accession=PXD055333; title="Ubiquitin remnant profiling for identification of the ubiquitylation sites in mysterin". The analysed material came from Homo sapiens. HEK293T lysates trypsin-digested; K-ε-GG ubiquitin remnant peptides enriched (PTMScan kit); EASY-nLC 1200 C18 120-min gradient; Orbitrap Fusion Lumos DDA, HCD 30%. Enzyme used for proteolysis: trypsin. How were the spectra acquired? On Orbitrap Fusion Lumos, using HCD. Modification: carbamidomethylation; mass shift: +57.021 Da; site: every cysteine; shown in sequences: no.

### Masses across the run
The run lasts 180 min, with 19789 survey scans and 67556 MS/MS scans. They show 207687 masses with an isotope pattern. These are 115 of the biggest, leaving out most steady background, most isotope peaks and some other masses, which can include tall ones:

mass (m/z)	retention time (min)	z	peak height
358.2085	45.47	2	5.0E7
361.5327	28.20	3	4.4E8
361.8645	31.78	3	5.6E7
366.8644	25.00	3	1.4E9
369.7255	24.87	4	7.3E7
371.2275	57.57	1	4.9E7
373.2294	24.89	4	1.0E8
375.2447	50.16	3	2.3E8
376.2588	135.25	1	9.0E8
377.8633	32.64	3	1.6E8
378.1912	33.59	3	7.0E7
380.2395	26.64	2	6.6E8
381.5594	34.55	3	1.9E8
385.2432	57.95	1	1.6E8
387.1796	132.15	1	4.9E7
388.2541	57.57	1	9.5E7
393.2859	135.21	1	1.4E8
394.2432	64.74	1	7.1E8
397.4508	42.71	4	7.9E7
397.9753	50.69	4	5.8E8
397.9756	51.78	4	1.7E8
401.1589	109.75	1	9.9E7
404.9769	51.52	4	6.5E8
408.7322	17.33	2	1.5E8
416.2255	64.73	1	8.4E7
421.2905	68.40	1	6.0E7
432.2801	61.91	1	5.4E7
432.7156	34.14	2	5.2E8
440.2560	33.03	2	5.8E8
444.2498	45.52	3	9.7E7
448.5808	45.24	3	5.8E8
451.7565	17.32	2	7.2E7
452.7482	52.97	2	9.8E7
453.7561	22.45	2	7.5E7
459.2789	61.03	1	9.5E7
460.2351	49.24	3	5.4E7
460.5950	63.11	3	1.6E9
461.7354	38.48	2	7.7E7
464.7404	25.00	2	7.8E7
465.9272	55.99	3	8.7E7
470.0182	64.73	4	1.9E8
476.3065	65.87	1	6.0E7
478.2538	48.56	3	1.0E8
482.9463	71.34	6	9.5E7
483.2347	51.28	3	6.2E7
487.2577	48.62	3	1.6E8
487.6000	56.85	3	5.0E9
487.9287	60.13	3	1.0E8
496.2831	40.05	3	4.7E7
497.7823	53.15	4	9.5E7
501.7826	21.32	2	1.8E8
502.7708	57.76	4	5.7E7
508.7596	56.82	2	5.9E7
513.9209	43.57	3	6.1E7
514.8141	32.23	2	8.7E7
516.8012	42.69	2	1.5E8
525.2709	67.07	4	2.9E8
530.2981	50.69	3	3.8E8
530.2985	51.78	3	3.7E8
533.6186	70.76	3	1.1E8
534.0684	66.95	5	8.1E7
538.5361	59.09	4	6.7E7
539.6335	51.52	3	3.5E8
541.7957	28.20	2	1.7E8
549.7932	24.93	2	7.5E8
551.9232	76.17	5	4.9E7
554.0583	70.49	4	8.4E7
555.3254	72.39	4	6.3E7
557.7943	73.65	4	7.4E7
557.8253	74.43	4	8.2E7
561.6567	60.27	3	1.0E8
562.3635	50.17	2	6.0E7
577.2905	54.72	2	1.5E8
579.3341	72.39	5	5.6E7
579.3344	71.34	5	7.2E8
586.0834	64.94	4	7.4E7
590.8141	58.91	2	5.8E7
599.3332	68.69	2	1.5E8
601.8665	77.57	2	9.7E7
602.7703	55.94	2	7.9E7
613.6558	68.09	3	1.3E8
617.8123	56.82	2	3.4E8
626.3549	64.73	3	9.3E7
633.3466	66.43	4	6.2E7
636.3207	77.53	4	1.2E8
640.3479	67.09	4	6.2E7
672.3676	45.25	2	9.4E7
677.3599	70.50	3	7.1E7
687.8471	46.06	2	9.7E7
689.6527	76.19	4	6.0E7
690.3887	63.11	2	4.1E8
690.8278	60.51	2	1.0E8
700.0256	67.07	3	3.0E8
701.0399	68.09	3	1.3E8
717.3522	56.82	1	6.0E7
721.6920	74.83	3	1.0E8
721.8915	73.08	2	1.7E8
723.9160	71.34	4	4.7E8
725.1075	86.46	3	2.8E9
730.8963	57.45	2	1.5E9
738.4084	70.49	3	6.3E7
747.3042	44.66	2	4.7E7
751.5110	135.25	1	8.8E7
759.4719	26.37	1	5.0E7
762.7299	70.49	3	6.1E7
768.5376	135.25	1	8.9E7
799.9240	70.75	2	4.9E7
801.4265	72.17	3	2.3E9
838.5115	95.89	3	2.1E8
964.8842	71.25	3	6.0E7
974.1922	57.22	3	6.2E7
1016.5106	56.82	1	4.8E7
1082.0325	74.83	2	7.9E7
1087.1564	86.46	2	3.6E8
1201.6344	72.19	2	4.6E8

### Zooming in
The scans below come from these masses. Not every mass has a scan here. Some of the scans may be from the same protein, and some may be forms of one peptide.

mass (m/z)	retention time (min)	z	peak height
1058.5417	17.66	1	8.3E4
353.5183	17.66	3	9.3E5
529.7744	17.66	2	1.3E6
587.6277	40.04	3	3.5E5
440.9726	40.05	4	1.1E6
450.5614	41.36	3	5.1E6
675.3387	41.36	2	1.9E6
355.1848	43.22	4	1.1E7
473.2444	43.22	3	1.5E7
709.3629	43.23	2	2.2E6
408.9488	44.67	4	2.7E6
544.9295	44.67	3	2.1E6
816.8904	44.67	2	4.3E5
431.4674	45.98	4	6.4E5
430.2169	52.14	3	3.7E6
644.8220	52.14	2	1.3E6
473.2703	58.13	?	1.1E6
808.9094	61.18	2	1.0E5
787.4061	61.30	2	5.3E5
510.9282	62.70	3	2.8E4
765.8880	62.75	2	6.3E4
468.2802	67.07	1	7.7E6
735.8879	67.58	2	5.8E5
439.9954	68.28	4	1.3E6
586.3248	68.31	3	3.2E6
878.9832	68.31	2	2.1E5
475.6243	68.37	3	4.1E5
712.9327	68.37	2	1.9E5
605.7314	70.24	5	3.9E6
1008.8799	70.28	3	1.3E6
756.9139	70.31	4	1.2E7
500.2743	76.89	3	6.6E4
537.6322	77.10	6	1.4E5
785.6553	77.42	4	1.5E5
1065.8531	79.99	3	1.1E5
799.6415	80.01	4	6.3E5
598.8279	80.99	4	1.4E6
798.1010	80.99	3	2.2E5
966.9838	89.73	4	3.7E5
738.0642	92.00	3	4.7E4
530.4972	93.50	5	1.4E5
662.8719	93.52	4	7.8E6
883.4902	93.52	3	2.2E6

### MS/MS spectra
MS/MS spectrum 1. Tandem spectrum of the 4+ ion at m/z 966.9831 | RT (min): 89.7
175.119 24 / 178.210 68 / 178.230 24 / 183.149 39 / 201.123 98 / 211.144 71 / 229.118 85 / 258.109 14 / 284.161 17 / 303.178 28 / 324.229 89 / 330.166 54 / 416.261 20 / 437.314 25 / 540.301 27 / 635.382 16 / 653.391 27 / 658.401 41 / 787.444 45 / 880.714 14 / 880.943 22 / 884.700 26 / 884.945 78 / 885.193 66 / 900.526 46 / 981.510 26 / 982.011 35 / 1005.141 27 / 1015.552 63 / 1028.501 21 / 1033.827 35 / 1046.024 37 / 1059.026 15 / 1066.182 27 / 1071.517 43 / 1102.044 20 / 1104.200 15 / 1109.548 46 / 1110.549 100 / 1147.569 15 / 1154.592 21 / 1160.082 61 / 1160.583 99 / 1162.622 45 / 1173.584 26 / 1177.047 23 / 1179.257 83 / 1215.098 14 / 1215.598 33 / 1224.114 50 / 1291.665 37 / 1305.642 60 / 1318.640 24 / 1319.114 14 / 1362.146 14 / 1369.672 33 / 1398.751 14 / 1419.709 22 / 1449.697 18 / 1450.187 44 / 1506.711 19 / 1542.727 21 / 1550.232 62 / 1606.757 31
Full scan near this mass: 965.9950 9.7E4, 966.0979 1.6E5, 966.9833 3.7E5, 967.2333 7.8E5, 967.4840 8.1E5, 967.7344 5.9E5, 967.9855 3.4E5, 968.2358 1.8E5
Peak annotations: y1 = 175.12 | internal-PL-CO = 183.15 | a2 = 201.12 | internal-PL = 211.14 | b2 = 229.12 | internal-QE = 258.11 | y2 = 303.18 | internal-PLI = 324.23 | b3 = 330.17 | y3 = 416.26 | internal-PLIL = 437.31 | b5 = 540.30 | b6-H2O = 635.38 | b6 = 653.39 | y4 = 658.40 | y5 = 787.44 | y6 = 900.53 | y15 2+ = 981.51 | y15 2+ isotope = 982.01 | y7 = 1015.55 | y24 3+ = 1033.83 | y16 2+ = 1046.02 | b18 2+ = 1059.03 | y25 3+ = 1071.52 | y17-NH3 2+ = 1102.04 | y17 2+ = 1110.55 | y18 2+ = 1160.08 | y18 2+ isotope = 1160.58 | y8 = 1162.62 | y28 3+ = 1179.26 | b21-NH3 2+ = 1215.10 | y19-NH3 2+ = 1215.60 | y19 2+ = 1224.11 | y9 = 1291.67 | y20 2+ = 1305.64 | y21 2+ = 1369.67 | y10 = 1419.71 | y22 2+ = 1449.70 | y22 2+ isotope = 1450.19 | y23 2+ = 1506.71 | y24 2+ = 1550.23 | y25 2+ = 1606.76
Rank 1: DLTPLILSNCQYQVEEGRETVQEFDLEK(gg)IQR
Estimated probability: 0.99
From: E3 ubiquitin-protein ligase RNF213 (RNF213, Q63HN8)

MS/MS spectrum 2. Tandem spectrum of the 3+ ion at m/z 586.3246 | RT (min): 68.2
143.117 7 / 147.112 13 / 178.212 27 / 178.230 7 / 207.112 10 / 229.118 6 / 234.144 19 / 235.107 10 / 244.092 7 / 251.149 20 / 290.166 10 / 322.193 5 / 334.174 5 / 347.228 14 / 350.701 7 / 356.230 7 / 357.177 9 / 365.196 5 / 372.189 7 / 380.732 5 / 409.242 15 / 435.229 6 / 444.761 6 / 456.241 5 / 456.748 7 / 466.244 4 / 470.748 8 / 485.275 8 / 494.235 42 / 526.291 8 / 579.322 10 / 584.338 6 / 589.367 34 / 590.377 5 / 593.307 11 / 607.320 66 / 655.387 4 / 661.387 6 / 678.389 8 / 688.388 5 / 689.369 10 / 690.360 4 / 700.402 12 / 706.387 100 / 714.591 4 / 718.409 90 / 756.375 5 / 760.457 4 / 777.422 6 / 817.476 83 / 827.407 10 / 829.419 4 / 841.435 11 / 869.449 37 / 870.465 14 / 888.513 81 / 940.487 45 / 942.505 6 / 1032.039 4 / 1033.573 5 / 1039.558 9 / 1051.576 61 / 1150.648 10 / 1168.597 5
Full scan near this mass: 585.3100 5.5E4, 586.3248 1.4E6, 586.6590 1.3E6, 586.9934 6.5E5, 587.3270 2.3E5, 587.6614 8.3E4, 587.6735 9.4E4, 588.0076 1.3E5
Peak annotations: y1 = 147.11 | internal-YA-CO = 207.11 | internal-VE = 229.12 | y2 = 234.14 | internal-YA = 235.11 | internal-NE = 244.09 | b2 = 251.15 | internal-VYA = 334.17 | y3 = 347.23 | y5-H2O 2+ = 350.70 | internal-K(gg)L = 356.23 | internal-NEI = 357.18 | b3 = 365.20 | internal-EK(gg) = 372.19 | y6 2+ = 409.24 | b7 2+ = 435.23 | y7 2+ = 444.76 | internal-NEIV = 456.24 | a4 = 466.24 | b8 2+ = 470.75 | internal-EK(gg)L = 485.28 | b4 = 494.24 | y8 2+ = 526.29 | a5 = 579.32 | internal-VEK(gg)L = 584.34 | y4 = 589.37 | b5 = 607.32 | a6 = 678.39 | y5-H2O = 700.40 | b6 = 706.39 | y5 = 718.41 | y6 = 817.48 | b7 = 869.45 | y7 = 888.51 | b8 = 940.49 | y8-H2O = 1033.57 | b9 = 1039.56 | y8 = 1051.58 | y9 = 1150.65 | b10 = 1168.60
Rank 1: LHNEIVYAVEK(gg)LSK
Estimated probability: 0.99
From: E3 ubiquitin-protein ligase RNF213 (RNF213, Q63HN8)

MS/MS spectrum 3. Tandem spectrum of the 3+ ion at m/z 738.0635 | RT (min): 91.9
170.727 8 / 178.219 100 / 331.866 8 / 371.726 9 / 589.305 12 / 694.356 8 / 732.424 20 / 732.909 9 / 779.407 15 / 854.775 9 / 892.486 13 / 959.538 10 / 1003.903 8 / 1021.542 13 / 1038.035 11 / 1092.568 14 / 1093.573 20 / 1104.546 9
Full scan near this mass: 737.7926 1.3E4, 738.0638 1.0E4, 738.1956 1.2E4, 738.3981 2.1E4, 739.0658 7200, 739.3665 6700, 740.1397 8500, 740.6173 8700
Peak annotations: y6 = 779.41 | y7 = 892.49 | y8 = 1021.54 | y9 = 1092.57
Rank 1: KFVADGIFK(gg)AELNEFLTR
Estimated probability: 0.40
Not ruled out: K(gg)FVADGIFKAELNEFLTR, probability 0.20
From: Small ribosomal subunit protein uS3 (RPS3, P23396), if the peptide is right

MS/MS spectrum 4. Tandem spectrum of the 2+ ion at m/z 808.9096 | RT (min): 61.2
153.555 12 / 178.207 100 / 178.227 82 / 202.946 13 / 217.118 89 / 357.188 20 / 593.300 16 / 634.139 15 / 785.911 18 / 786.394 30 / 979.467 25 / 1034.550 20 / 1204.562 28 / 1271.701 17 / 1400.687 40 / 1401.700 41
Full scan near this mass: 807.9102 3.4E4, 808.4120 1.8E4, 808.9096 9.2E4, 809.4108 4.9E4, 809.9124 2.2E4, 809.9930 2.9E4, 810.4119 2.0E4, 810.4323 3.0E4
Peak annotations: y2 = 217.12 | b3 = 357.19 | b9 = 979.47 | y10 = 1034.55 | b11 = 1204.56 | b13 = 1400.69 | b13 isotope = 1401.70
Rank 1: GGK(gg)PEPPAMPQPVPT
Estimated probability: 0.85
From: Small ribosomal subunit protein uS3 (RPS3, P23396)

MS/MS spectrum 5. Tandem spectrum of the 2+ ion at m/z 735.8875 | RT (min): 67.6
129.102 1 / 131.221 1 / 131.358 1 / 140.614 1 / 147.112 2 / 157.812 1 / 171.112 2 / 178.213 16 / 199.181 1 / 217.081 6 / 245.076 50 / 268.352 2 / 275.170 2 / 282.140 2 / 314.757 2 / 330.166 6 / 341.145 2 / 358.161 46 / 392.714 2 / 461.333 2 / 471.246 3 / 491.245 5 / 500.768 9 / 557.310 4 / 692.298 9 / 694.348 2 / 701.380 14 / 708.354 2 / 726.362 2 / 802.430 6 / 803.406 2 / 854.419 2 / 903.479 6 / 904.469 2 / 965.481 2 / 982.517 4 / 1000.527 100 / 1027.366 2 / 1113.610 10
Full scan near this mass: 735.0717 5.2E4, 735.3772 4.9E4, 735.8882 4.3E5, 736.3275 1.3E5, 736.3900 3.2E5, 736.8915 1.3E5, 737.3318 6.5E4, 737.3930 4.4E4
Peak annotations: y1-H2O = 129.10 | y1 = 147.11 | a2 = 217.08 | b2 = 245.08 | y2 = 275.17 | a3 = 330.17 | b3 = 358.16 | y7-H2O 2+ = 392.71 | b4 = 471.25 | y4 = 491.25 | y9 2+ = 500.77 | y10 2+ = 557.31 | y6 = 701.38 | y7 = 802.43 | y8 = 903.48 | y9-H2O = 982.52 | y9 = 1000.53 | y10 = 1113.61
Rank 1: DEILPTTPISEQK
Estimated probability: 0.99
From: Small ribosomal subunit protein uS3 (RPS3, P23396)

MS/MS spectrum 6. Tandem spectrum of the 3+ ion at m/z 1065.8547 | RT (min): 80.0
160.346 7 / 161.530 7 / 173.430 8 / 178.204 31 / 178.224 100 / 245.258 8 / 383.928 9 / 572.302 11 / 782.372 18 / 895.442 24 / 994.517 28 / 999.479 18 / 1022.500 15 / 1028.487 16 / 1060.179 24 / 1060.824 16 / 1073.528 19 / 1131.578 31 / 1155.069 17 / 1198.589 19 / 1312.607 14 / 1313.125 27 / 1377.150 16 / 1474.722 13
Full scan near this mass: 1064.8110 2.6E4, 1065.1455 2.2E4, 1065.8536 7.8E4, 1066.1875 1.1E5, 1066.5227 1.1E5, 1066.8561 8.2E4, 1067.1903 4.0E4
Peak annotations: b4 = 572.30 | y6 = 782.37 | y7 = 895.44 | y8 = 994.52 | parent-NH3 3+ = 1060.18 | y19 2+ = 1073.53 | y9 = 1131.58 | y20 2+ = 1155.07 | y21 2+ = 1198.59 | y23 2+ = 1312.61 | y24 2+ = 1377.15
Rank 1: LSK(gg)ENNSYSVDAAEVTELHVISYEVER
Estimated probability: 0.90
From: E3 ubiquitin-protein ligase RNF213 (RNF213, Q63HN8)

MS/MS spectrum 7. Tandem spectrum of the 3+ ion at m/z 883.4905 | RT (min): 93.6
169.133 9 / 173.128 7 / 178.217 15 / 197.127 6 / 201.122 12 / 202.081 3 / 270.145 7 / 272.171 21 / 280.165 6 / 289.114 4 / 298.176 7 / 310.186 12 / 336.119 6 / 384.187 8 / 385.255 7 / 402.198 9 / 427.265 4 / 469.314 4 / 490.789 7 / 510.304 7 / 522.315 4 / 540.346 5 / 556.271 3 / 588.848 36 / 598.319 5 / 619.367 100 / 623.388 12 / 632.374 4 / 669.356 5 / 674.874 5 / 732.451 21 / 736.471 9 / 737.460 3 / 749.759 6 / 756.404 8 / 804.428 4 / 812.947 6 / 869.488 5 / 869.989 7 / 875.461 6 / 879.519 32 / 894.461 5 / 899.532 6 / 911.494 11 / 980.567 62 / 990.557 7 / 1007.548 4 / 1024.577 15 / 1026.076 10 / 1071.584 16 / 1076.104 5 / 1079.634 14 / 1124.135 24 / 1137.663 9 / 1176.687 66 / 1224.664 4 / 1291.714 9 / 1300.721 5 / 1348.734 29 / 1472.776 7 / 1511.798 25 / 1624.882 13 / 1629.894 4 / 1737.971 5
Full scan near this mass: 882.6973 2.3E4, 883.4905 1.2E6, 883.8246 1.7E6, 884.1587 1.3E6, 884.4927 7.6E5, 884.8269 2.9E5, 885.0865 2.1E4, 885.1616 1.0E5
Peak annotations: internal-PV-CO = 169.13 | a2 = 173.13 | internal-PV = 197.13 | b2 = 201.12 | internal-SN = 202.08 | b3-H2O = 270.15 | y2 = 272.17 | internal-PVT-H2O = 280.17 | internal-SSN = 289.11 | internal-PVT = 298.18 | y5 2+ = 310.19 | internal-YGD = 336.12 | b4-H2O = 384.19 | y3 = 385.26 | b4 = 402.20 | internal-AK(gg)I = 427.27 | internal-K(gg)II = 469.31 | y8 2+ = 490.79 | internal-PVAK(gg) = 510.30 | y4 = 522.32 | internal-AK(gg)II = 540.35 | y10 2+ = 588.85 | b6 = 598.32 | y5 = 619.37 | internal-PVAK(gg)I = 623.39 | internal-K(gg)IIY = 632.37 | b7 = 669.36 | y12 2+ = 674.87 | y6 = 732.45 | internal-PVAK(gg)II = 736.47 | y13 2+ = 756.40 | y14-NH3 2+ = 804.43 | y14 2+ = 812.95 | y15 2+ = 869.49 | y15 2+ isotope = 869.99 | y7 = 879.52 | b8-NH3 = 894.46 | b8 = 911.49 | y8 = 980.57 | y16 2+ = 990.56 | b9-NH3 = 1007.55 | b9 = 1024.58 | y17 2+ = 1026.08 | y9 = 1079.63 | y19 2+ = 1124.14 | b10 = 1137.66 | y10 = 1176.69 | y21 2+ = 1224.66 | y11 = 1291.71 | b11 = 1300.72 | y12 = 1348.73 | b13 = 1472.78 | y13 = 1511.80 | y14 = 1624.88 | y15 = 1737.97
Rank 1: ISSNPVAK(gg)IIYGDPVTFLPHLPR
Estimated probability: 0.99
From: E3 ubiquitin-protein ligase RNF213 (RNF213, Q63HN8)

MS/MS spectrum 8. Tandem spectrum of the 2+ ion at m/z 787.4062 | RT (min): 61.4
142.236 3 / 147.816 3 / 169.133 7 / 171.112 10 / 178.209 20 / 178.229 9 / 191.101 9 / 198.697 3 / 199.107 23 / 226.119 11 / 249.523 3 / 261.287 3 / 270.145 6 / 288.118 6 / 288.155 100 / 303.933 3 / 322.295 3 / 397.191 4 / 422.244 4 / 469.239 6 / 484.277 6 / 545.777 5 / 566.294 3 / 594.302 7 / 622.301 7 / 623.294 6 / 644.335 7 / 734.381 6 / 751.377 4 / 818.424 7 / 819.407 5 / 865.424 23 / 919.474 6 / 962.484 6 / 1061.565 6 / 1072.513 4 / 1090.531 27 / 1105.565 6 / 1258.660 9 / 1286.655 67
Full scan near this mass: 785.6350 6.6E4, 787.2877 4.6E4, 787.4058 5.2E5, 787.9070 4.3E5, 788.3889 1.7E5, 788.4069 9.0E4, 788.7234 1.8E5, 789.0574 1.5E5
Peak annotations: internal-PT-CO = 171.11 | y2 = 191.10 | internal-PT = 199.11 | b3-NH3 = 226.12 | y3-H2O = 270.15 | y3 = 288.16 | internal-PPAM = 397.19 | b5 = 469.24 | y5 = 484.28 | b11 2+ = 545.78 | b6 = 566.29 | b12 2+ = 594.30 | internal-PPAMPQ = 622.30 | b8 = 734.38 | b9 = 865.42 | b10 = 962.48 | b11-H2O = 1072.51 | b11 = 1090.53 | y11 = 1105.57 | a13 = 1258.66 | b13 = 1286.66
Rank 1: GGKPEPPAMPQPVPTA
Estimated probability: 0.99
From: Small ribosomal subunit protein uS3 (RPS3, P23396)

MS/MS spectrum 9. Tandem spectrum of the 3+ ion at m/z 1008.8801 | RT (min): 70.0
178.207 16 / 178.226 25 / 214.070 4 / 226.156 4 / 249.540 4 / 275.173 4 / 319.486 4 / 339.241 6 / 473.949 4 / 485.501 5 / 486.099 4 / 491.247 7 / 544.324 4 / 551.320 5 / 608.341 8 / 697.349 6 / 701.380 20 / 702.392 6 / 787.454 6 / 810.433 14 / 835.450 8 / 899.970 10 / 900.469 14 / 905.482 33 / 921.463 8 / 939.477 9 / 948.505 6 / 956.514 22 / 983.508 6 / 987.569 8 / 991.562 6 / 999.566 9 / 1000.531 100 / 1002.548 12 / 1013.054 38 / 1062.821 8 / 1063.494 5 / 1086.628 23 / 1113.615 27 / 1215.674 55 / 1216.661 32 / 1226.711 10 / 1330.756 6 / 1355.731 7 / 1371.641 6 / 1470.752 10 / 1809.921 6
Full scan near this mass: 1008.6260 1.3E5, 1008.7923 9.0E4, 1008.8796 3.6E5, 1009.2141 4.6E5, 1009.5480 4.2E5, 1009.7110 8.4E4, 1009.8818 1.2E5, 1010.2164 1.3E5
Against scan 5, the neutral mass is about 1553.86 Da heavier. The peaks in common include that scan's y2, y4, y6, y9 and y10.
Peak annotations: b2 = 226.16 | y2 = 275.17 | b3 = 339.24 | y4 = 491.25 | b5 = 551.32 | b11 2+ = 608.34 | internal-PK(gg)DEI = 697.35 | y6 = 701.38 | b7 = 787.45 | internal-PK(gg)DEIL = 810.43 | b14 2+ = 835.45 | b15 2+ = 899.97 | b15 2+ isotope = 900.47 | y15 2+ = 905.48 | b16 2+ = 956.51 | y9-NH3 = 983.51 | b9 = 987.57 | y9 = 1000.53 | b17 2+ = 1013.05 | b10 = 1086.63 | y10 = 1113.62 | b11 = 1215.67 | y11 = 1226.71 | y12 = 1355.73 | y13 = 1470.75
Rank 1: KPLPDHVSIVEPK(gg)DEILPTTPISEQK
Estimated probability: 0.99
From: Small ribosomal subunit protein uS3 (RPS3, P23396)

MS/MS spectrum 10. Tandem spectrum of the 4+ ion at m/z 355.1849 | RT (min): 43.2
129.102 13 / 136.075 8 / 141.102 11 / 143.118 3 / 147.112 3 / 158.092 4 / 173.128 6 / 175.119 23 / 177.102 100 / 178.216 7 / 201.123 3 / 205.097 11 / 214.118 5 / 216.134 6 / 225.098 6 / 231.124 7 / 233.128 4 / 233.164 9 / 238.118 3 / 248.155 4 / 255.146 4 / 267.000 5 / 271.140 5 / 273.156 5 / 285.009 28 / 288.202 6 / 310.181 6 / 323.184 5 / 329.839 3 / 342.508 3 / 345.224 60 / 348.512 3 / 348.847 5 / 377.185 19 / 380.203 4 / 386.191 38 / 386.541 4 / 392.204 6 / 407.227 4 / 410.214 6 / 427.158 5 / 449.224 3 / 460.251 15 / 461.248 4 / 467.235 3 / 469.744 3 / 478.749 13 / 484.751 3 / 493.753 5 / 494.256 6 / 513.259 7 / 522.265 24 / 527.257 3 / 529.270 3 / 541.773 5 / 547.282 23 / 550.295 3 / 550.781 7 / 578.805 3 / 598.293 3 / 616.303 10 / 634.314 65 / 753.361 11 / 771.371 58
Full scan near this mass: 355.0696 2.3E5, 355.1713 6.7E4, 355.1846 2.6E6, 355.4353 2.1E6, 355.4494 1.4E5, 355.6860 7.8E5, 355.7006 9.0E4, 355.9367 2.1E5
Peak annotations: y1-NH3 = 158.09 | internal-LS-CO = 173.13 | y1 = 175.12 | a2 = 177.10 | internal-LS = 201.12 | b2 = 205.10 | internal-HS = 225.10 | y2 = 288.20 | y3 = 345.22 | y7-H2O 2+ = 377.19 | internal-K(gg)H = 380.20 | y7 2+ = 386.19 | internal-HSSD = 427.16 | internal-SK(gg)H-H2O = 449.22 | y4 = 460.25 | internal-SK(gg)H = 467.24 | y5-H2O = 529.27 | y9-H2O 2+ = 541.77 | y5 = 547.28 | y6-H2O = 616.30 | y6 = 634.31 | y7-H2O = 753.36 | y7 = 771.37
Rank 1: GFLSK(gg)HSSDGLR
Estimated probability: 0.99
From: E3 ubiquitin-protein ligase RNF213 (RNF213, Q63HN8)

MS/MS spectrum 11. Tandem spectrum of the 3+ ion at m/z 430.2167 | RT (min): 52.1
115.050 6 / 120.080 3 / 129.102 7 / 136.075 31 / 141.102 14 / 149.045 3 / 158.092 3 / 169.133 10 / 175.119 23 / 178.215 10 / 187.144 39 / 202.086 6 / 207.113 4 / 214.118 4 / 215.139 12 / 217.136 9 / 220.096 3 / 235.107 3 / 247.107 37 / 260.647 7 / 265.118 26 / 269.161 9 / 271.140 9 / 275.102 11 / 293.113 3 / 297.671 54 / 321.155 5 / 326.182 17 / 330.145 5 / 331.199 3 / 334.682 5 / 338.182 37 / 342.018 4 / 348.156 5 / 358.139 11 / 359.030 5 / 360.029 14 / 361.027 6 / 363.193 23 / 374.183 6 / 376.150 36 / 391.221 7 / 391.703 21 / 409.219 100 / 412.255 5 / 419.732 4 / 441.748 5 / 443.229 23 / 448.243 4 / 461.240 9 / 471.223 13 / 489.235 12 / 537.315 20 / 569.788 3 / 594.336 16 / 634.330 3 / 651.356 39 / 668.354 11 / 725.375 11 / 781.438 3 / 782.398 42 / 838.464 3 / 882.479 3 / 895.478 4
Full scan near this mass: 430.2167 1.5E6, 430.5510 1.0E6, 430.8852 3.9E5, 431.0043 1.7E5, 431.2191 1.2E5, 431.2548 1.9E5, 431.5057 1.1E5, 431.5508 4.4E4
Peak annotations: immonium Y = 136.08 | y1-NH3 = 158.09 | y1 = 175.12 | internal-TL-CO = 187.14 | internal-AY-CO = 207.11 | internal-TL = 215.14 | internal-AY = 235.11 | a2 = 265.12 | b2-H2O = 275.10 | b2 = 293.11 | y2-NH3 = 321.16 | y4 2+ = 326.18 | y2 = 338.18 | internal-MK(gg) = 374.18 | b3-H2O = 376.15 | y5 2+ = 391.70 | y3 = 409.22 | y6 2+ = 448.24 | b4-H2O = 489.24 | y4-NH3 = 634.33 | y4 = 651.36 | y5 = 782.40 | y6 = 895.48
Rank 1: EYTLMK(gg)AYR
Estimated probability: 0.99
From: Claudin domain-containing protein 1 (CLDND1, Q9NY35)

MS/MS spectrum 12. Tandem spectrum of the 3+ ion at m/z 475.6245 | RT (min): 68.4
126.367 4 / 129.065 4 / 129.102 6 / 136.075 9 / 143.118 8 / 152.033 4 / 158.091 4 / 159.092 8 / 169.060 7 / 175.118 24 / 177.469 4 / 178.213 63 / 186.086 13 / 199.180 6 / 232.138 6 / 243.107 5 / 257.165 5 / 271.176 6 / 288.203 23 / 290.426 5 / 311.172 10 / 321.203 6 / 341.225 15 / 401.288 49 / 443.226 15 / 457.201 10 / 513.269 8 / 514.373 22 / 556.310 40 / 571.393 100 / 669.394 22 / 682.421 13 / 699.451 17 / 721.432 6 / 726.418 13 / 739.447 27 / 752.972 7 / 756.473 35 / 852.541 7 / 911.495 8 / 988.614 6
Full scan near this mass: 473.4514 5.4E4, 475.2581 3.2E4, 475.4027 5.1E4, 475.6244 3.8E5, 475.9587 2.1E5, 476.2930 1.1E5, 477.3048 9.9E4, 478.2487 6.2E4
Peak annotations: y1-NH3 = 158.09 | y1 = 175.12 | internal-GQ = 186.09 | internal-GQG = 243.11 | y2-NH3 = 271.18 | y2 = 288.20 | y3 = 401.29 | b3 = 443.23 | y4 = 514.37 | b4 = 556.31 | y5 = 571.39 | b5 = 669.39 | y6-NH3 = 682.42 | y6 = 699.45 | b6 = 726.42 | y7-NH3 = 739.45 | y7 = 756.47 | b8 = 911.50
Rank 1: AK(gg)ELLGQGLLLR
Estimated probability: 0.99
From: Eukaryotic translation initiation factor 3 subunit C-like protein (EIF3CL, B5ME19) (or a close relative)

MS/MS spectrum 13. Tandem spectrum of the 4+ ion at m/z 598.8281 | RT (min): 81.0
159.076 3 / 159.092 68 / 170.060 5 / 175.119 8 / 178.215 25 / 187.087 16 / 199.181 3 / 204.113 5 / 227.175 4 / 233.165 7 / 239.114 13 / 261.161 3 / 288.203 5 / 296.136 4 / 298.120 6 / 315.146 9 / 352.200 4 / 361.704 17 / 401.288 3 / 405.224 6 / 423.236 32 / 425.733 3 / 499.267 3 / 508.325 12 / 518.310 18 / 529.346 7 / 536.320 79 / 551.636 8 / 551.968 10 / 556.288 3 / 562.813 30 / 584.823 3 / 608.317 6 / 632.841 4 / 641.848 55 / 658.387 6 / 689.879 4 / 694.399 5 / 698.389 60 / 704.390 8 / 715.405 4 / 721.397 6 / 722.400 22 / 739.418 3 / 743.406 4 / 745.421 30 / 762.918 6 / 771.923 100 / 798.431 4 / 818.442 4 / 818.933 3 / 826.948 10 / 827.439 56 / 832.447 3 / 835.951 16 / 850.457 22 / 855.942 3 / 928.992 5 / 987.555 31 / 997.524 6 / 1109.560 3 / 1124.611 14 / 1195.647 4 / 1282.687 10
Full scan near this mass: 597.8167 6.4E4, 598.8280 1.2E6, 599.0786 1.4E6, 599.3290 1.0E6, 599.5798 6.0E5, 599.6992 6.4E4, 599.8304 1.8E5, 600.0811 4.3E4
Peak annotations: internal-SA = 159.08 | immonium W = 159.09 | y1 = 175.12 | internal-LL-CO = 199.18 | internal-LL = 227.18 | internal-FL-CO = 233.17 | b2 = 239.11 | internal-FL = 261.16 | y2 = 288.20 | internal-SAH = 296.14 | internal-WQ = 315.15 | b3 = 352.20 | b6 2+ = 361.70 | y3 = 401.29 | b4-H2O = 405.22 | b4 = 423.24 | b7 2+ = 425.73 | b8 2+ = 499.27 | a5 = 508.33 | b5-H2O = 518.31 | y4 = 529.35 | b5 = 536.32 | y8 2+ = 562.81 | y10-H2O 2+ = 632.84 | y10 2+ = 641.85 | y5 = 658.39 | y11-NH3 2+ = 689.88 | y11 2+ = 698.39 | b6-H2O = 704.39 | b6 = 722.40 | y6 = 745.42 | y12-H2O 2+ = 762.92 | y12 2+ = 771.92 | y13-H2O 2+ = 826.95 | y13-NH3 2+ = 827.44 | b7-H2O = 832.45 | y13 2+ = 835.95 | b7 = 850.46 | y14 2+ = 928.99 | y7 = 987.56 | b8 = 997.52 | y8 = 1124.61 | y9 = 1195.65 | y10 = 1282.69
Rank 1: HTIALWQFLSAHK(gg)SEQLLR
Estimated probability: 0.99
From: E3 ubiquitin-protein ligase RNF213 (RNF213, Q63HN8)

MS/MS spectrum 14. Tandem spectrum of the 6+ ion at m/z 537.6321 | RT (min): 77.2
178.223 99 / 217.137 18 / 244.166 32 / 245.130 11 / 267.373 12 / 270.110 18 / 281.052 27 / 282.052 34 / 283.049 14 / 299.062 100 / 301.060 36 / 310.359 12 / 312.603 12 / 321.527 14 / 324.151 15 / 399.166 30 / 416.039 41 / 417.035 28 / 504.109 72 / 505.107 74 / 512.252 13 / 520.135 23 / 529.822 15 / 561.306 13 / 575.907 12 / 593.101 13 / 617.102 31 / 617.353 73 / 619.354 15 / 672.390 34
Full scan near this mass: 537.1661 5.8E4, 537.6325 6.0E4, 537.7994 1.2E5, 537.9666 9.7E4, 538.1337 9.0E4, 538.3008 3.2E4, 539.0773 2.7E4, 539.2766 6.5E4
Peak annotations: no assignments
Rank 1: none found

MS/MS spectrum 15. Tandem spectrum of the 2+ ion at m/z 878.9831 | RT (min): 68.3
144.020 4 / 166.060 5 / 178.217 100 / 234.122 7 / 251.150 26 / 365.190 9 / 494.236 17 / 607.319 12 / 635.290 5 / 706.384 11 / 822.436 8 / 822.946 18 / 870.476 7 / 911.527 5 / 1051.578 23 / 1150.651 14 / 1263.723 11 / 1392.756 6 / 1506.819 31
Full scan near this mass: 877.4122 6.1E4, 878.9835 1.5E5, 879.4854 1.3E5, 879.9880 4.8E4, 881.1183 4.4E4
Same neutral mass as scan 2, in a different charge state and at about the same time. Recurring here: that scan's b2, b3, b4, b5, b6, y8 and y9.
Peak annotations: b2 = 251.15 | b3 = 365.19 | b4 = 494.24 | b5 = 607.32 | b6 = 706.38 | y13 2+ = 822.44 | parent-NH3 2+ = 870.48 | y8 = 1051.58 | y9 = 1150.65 | y10 = 1263.72 | y11 = 1392.76 | y12 = 1506.82
Rank 1: LHNEIVYAVEK(gg)LSK
Estimated probability: 0.90
From: E3 ubiquitin-protein ligase RNF213 (RNF213, Q63HN8)

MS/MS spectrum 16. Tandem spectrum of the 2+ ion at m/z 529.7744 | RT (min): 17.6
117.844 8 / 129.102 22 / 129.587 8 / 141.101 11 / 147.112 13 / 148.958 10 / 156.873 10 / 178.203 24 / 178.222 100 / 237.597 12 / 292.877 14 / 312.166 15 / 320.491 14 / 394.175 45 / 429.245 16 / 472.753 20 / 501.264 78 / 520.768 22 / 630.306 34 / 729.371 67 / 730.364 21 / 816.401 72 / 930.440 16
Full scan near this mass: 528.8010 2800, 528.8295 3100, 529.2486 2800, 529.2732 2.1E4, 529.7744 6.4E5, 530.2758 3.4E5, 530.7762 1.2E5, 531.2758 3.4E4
Peak annotations: y1-H2O = 129.10 | y1 = 147.11 | b2-H2O = 312.17 | y3 = 394.18 | b3 = 429.25 | parent-H2O 2+ = 520.77 | y5 = 630.31 | y6 = 729.37 | y7 = 816.40
Rank 1: K(gg)SVVHCSK
Estimated probability: 0.99
From: E3 ubiquitin-protein ligase RNF213 (RNF213, Q63HN8)

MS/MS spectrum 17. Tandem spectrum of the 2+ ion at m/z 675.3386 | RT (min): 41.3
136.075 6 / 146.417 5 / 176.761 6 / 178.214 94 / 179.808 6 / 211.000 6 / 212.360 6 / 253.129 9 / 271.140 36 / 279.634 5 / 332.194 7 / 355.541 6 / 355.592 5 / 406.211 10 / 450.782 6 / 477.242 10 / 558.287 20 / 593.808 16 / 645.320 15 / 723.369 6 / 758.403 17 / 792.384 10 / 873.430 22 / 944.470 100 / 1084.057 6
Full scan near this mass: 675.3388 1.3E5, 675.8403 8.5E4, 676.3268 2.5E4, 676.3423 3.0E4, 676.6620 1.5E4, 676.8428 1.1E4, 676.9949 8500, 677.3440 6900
Peak annotations: immonium Y = 136.08 | y3 = 332.19 | b2 = 406.21 | b3 = 477.24 | y5 = 558.29 | y10 2+ = 593.81 | y6 = 645.32 | y7 = 758.40 | b6 = 792.38 | y8 = 873.43 | y9 = 944.47
Rank 1: YK(gg)ADLSPENAK
Estimated probability: 0.99
From: E3 ubiquitin-protein ligase RNF213 (RNF213, Q63HN8)

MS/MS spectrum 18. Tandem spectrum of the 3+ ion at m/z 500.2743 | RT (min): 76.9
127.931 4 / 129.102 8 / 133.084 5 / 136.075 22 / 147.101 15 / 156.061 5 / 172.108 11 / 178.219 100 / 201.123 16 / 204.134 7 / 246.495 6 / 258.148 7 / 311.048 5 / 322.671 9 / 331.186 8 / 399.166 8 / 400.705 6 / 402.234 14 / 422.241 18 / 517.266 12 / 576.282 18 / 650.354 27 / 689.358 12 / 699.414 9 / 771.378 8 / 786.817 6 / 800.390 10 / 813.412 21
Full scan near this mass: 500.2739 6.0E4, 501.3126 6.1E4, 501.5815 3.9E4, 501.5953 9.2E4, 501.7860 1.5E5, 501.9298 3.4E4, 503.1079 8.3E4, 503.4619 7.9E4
Peak annotations: y1-H2O = 129.10 | y2 = 204.13 | y7 2+ = 400.71 | y4 = 402.23 | y5 = 517.27 | b5 = 699.41 | y7 = 800.39
Rank 1: VK(gg)IMLPWDPTGK
Estimated probability: 0.90
From: Small ribosomal subunit protein uS3 (RPS3, P23396)
Probable co-eluting peptide: GFKDQIYDIFQK (3+, m/z 501.26): y3 = 422.24 | y5 = 650.35 | b6 = 689.36 | y6 = 813.41

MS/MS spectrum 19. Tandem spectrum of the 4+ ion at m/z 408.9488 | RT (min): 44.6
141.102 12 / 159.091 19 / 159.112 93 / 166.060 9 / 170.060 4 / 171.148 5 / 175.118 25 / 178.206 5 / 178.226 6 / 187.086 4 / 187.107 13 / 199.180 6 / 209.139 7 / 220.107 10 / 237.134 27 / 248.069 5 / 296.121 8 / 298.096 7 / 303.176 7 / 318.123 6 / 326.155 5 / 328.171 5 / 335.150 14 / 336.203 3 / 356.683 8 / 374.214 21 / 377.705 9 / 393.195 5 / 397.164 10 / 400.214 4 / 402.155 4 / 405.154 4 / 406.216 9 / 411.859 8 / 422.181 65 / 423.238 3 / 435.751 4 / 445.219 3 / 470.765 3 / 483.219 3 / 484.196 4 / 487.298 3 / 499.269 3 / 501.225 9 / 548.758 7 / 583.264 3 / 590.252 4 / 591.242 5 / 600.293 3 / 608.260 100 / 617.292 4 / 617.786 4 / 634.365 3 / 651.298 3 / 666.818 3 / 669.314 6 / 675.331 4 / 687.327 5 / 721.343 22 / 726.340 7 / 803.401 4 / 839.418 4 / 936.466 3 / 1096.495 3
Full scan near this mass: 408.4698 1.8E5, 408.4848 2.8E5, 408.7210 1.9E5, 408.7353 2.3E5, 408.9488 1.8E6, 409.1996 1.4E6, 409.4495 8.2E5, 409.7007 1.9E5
Peak annotations: immonium W = 159.09 | a2 = 159.11 | y1 = 175.12 | b2 = 187.11 | internal-VH-CO = 209.14 | internal-VH = 237.13 | internal-CS = 248.07 | y4-NH3 2+ = 296.12 | internal-HC = 298.10 | y2-NH3 = 318.12 | y2 = 335.15 | internal-VVH = 336.20 | internal-VHC = 397.16 | y3-NH3 = 405.15 | y3 = 422.18 | b4 = 423.24 | internal-VHCS = 484.20 | b5 = 583.26 | y4-H2O = 590.25 | y4 = 608.26 | y5 = 721.34
Rank 1: SVVHCSK(gg)IWSCR
Estimated probability: 0.99
From: E3 ubiquitin-protein ligase RNF213 (RNF213, Q63HN8)

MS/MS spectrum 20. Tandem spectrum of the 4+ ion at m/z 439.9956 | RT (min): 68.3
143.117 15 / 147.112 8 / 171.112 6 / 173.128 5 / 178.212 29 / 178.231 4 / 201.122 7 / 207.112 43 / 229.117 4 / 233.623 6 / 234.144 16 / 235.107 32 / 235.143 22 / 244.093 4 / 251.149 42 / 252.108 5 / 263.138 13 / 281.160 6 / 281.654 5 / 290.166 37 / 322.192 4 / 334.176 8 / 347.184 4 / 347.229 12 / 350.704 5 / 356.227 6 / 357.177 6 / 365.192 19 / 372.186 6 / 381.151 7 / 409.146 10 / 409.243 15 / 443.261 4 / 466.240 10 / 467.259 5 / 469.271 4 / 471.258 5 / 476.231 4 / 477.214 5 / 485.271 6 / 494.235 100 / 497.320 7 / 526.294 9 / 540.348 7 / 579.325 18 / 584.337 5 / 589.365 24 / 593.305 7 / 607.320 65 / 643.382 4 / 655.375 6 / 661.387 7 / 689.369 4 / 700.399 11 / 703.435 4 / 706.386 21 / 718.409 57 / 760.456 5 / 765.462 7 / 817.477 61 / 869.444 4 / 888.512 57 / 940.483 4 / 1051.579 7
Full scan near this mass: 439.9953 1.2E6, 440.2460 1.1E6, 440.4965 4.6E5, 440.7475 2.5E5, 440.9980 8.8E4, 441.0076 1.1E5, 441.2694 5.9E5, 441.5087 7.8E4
Same neutral mass as scan 2, at another charge and at about the same time. Recurring here: scan 2's y3, y4, y5, y6, y6 2+, y7, y8 and y8 2+.
Peak annotations: internal-AV-CO = 143.12 | y1 = 147.11 | internal-AV = 171.11 | internal-LS-CO = 173.13 | internal-LS = 201.12 | internal-YA-CO = 207.11 | internal-VE = 229.12 | y2 = 234.14 | internal-YA = 235.11 | internal-VY-CO = 235.14 | internal-NE = 244.09 | b2 = 251.15 | internal-HN = 252.11 | internal-VY = 263.14 | internal-VYA = 334.18 | b3-H2O = 347.18 | y3 = 347.23 | y5-H2O 2+ = 350.70 | internal-K(gg)L = 356.23 | internal-NEI = 357.18 | b3 = 365.19 | internal-EK(gg) = 372.19 | internal-HNE = 381.15 | y6 2+ = 409.24 | internal-K(gg)LS = 443.26 | a4 = 466.24 | internal-EK(gg)L-H2O = 467.26 | internal-VEK(gg) = 471.26 | internal-EK(gg)L = 485.27 | b4 = 494.24 | y8 2+ = 526.29 | a5 = 579.33 | internal-VEK(gg)L = 584.34 | y4 = 589.37 | b5 = 607.32 | y5-H2O = 700.40 | b6 = 706.39 | y5 = 718.41 | y6 = 817.48 | b7 = 869.44 | y7 = 888.51 | b8 = 940.48 | y8 = 1051.58
Rank 1: LHNEIVYAVEK(gg)LSK
Estimated probability: 0.99
From: E3 ubiquitin-protein ligase RNF213 (RNF213, Q63HN8)

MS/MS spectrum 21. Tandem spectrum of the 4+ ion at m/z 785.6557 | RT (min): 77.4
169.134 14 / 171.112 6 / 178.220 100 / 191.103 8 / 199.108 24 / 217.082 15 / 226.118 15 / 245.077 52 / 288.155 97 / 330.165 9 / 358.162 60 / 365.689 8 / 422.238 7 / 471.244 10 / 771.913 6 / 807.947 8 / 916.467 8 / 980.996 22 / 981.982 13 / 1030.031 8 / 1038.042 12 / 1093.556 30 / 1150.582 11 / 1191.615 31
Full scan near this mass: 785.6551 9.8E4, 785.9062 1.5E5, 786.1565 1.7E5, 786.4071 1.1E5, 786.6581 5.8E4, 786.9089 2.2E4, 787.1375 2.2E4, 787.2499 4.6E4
Peak annotations: internal-PT-CO = 171.11 | y2 = 191.10 | internal-PT = 199.11 | a2 = 217.08 | internal-PQ = 226.12 | b2 = 245.08 | y3 = 288.16 | a3 = 330.17 | b3 = 358.16 | internal-PQPV = 422.24 | b4 = 471.24 | b21 2+ = 1150.58
Rank 1: DEILPTTPISEQK(gg)GGKPEPPAMPQPVPTA
Estimated probability: 0.30
Not ruled out: DEILPTTPISEQKGGK(gg)PEPPAMPQPVPTA, probability 0.30
From: Small ribosomal subunit protein uS3 (RPS3, P23396), if the peptide is right

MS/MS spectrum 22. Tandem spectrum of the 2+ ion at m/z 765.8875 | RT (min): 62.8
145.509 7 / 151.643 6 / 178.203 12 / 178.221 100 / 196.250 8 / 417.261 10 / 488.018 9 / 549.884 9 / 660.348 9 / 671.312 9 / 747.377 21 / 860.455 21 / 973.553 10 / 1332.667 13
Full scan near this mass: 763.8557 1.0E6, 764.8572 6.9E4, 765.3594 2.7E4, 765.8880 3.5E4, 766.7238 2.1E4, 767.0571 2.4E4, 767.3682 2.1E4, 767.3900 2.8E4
Peak annotations: y2 = 417.26 | y4 = 660.35 | b6 = 671.31 | y5 = 747.38 | y6 = 860.46 | y7 = 973.55 | y10 = 1332.67
Rank 1: PTMNNLISQDK(gg)R
Estimated probability: 0.99
From: E3 ubiquitin-protein ligase RNF213 (RNF213, Q63HN8)

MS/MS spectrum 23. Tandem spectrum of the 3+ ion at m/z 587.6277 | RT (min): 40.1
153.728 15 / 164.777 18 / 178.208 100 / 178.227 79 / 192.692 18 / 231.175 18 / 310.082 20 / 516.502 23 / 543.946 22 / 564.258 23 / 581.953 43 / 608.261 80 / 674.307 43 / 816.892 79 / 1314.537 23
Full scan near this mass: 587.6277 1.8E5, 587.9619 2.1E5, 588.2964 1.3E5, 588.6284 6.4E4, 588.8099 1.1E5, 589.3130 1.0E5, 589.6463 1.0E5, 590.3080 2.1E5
Peak annotations: parent-NH3 3+ = 581.95 | y4 = 608.26 | y9 2+ = 674.31 | y12 2+ = 816.89
Rank 1: KSVVHCSK(gg)IWSCR
Estimated probability: 0.90
From: E3 ubiquitin-protein ligase RNF213 (RNF213, Q63HN8)

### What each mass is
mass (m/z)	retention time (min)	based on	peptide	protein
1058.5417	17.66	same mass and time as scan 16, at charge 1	K(gg)SVVHCSK	RNF213
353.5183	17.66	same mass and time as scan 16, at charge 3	K(gg)SVVHCSK	RNF213
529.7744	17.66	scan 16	K(gg)SVVHCSK	RNF213
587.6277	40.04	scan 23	KSVVHCSK(gg)IWSCR	RNF213
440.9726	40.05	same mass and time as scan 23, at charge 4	KSVVHCSK(gg)IWSCR	RNF213
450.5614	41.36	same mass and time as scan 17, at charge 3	YK(gg)ADLSPENAK	RNF213
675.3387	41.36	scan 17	YK(gg)ADLSPENAK	RNF213
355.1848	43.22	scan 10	GFLSK(gg)HSSDGLR	RNF213
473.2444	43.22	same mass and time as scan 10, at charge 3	GFLSK(gg)HSSDGLR	RNF213
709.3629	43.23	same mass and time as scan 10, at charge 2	GFLSK(gg)HSSDGLR	RNF213
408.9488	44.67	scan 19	SVVHCSK(gg)IWSCR	RNF213
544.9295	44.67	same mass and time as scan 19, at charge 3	SVVHCSK(gg)IWSCR	RNF213
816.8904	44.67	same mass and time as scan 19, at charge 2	SVVHCSK(gg)IWSCR	RNF213
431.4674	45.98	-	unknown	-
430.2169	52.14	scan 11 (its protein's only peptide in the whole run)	EYTLMK(gg)AYR	CLDND1 (rests on one peptide)
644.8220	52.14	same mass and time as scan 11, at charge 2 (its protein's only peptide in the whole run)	EYTLMK(gg)AYR	CLDND1 (rests on one peptide)
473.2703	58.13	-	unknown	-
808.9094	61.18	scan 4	GGK(gg)PEPPAMPQPVPT	RPS3
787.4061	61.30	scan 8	GGKPEPPAMPQPVPTA	RPS3
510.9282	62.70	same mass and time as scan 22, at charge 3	PTMNNLISQDK(gg)R	RNF213
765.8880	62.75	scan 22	PTMNNLISQDK(gg)R	RNF213
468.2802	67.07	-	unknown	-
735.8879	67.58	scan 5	DEILPTTPISEQK	RPS3
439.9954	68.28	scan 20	LHNEIVYAVEK(gg)LSK	RNF213
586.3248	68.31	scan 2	LHNEIVYAVEK(gg)LSK	RNF213
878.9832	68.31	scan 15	LHNEIVYAVEK(gg)LSK	RNF213
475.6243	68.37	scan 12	AK(gg)ELLGQGLLLR	EIF3CL (or a close relative)
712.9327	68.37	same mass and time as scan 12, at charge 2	AK(gg)ELLGQGLLLR	EIF3CL (or a close relative)
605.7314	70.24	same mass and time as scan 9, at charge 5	KPLPDHVSIVEPK(gg)DEILPTTPISEQK	RPS3
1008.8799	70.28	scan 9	KPLPDHVSIVEPK(gg)DEILPTTPISEQK	RPS3
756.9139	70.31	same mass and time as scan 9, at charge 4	KPLPDHVSIVEPK(gg)DEILPTTPISEQK	RPS3
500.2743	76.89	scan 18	VK(gg)IMLPWDPTGK	RPS3
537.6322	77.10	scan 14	unknown	-
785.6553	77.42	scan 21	DEILPTTPISEQK(gg)GGKPEPPAMPQPVPTA (only a guess)	RPS3, if the peptide is right
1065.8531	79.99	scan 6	LSK(gg)ENNSYSVDAAEVTELHVISYEVER	RNF213
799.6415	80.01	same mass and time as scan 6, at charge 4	LSK(gg)ENNSYSVDAAEVTELHVISYEVER	RNF213
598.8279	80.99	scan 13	HTIALWQFLSAHK(gg)SEQLLR	RNF213
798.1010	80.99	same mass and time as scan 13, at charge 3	HTIALWQFLSAHK(gg)SEQLLR	RNF213
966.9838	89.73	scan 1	DLTPLILSNCQYQVEEGRETVQEFDLEK(gg)IQR	RNF213
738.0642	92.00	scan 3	KFVADGIFK(gg)AELNEFLTR (only a guess)	RPS3, if the peptide is right
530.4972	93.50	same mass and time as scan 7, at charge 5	ISSNPVAK(gg)IIYGDPVTFLPHLPR	RNF213
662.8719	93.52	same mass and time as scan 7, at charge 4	ISSNPVAK(gg)IIYGDPVTFLPHLPR	RNF213
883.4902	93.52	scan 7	ISSNPVAK(gg)IIYGDPVTFLPHLPR	RNF213

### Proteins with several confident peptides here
- Scans 1, 2, 6, 7, 10, 13, 15, 16, 17, 19, 20, 22 and 23: 11 peptides of E3 ubiquitin-protein ligase RNF213 (RNF213, Q63HN8). These scans cover residues 4697-4744, 4811-4822, 4890-4958, 5074-5092 and 5105-5115 of its 5207 residues.
- Scans 4, 5, 8, 9 and 18: 5 peptides of Small ribosomal subunit protein uS3 (RPS3, P23396). These scans cover residues 186-197 and 202-243 of its 243 residues. Scans 3 and 21 may belong here too.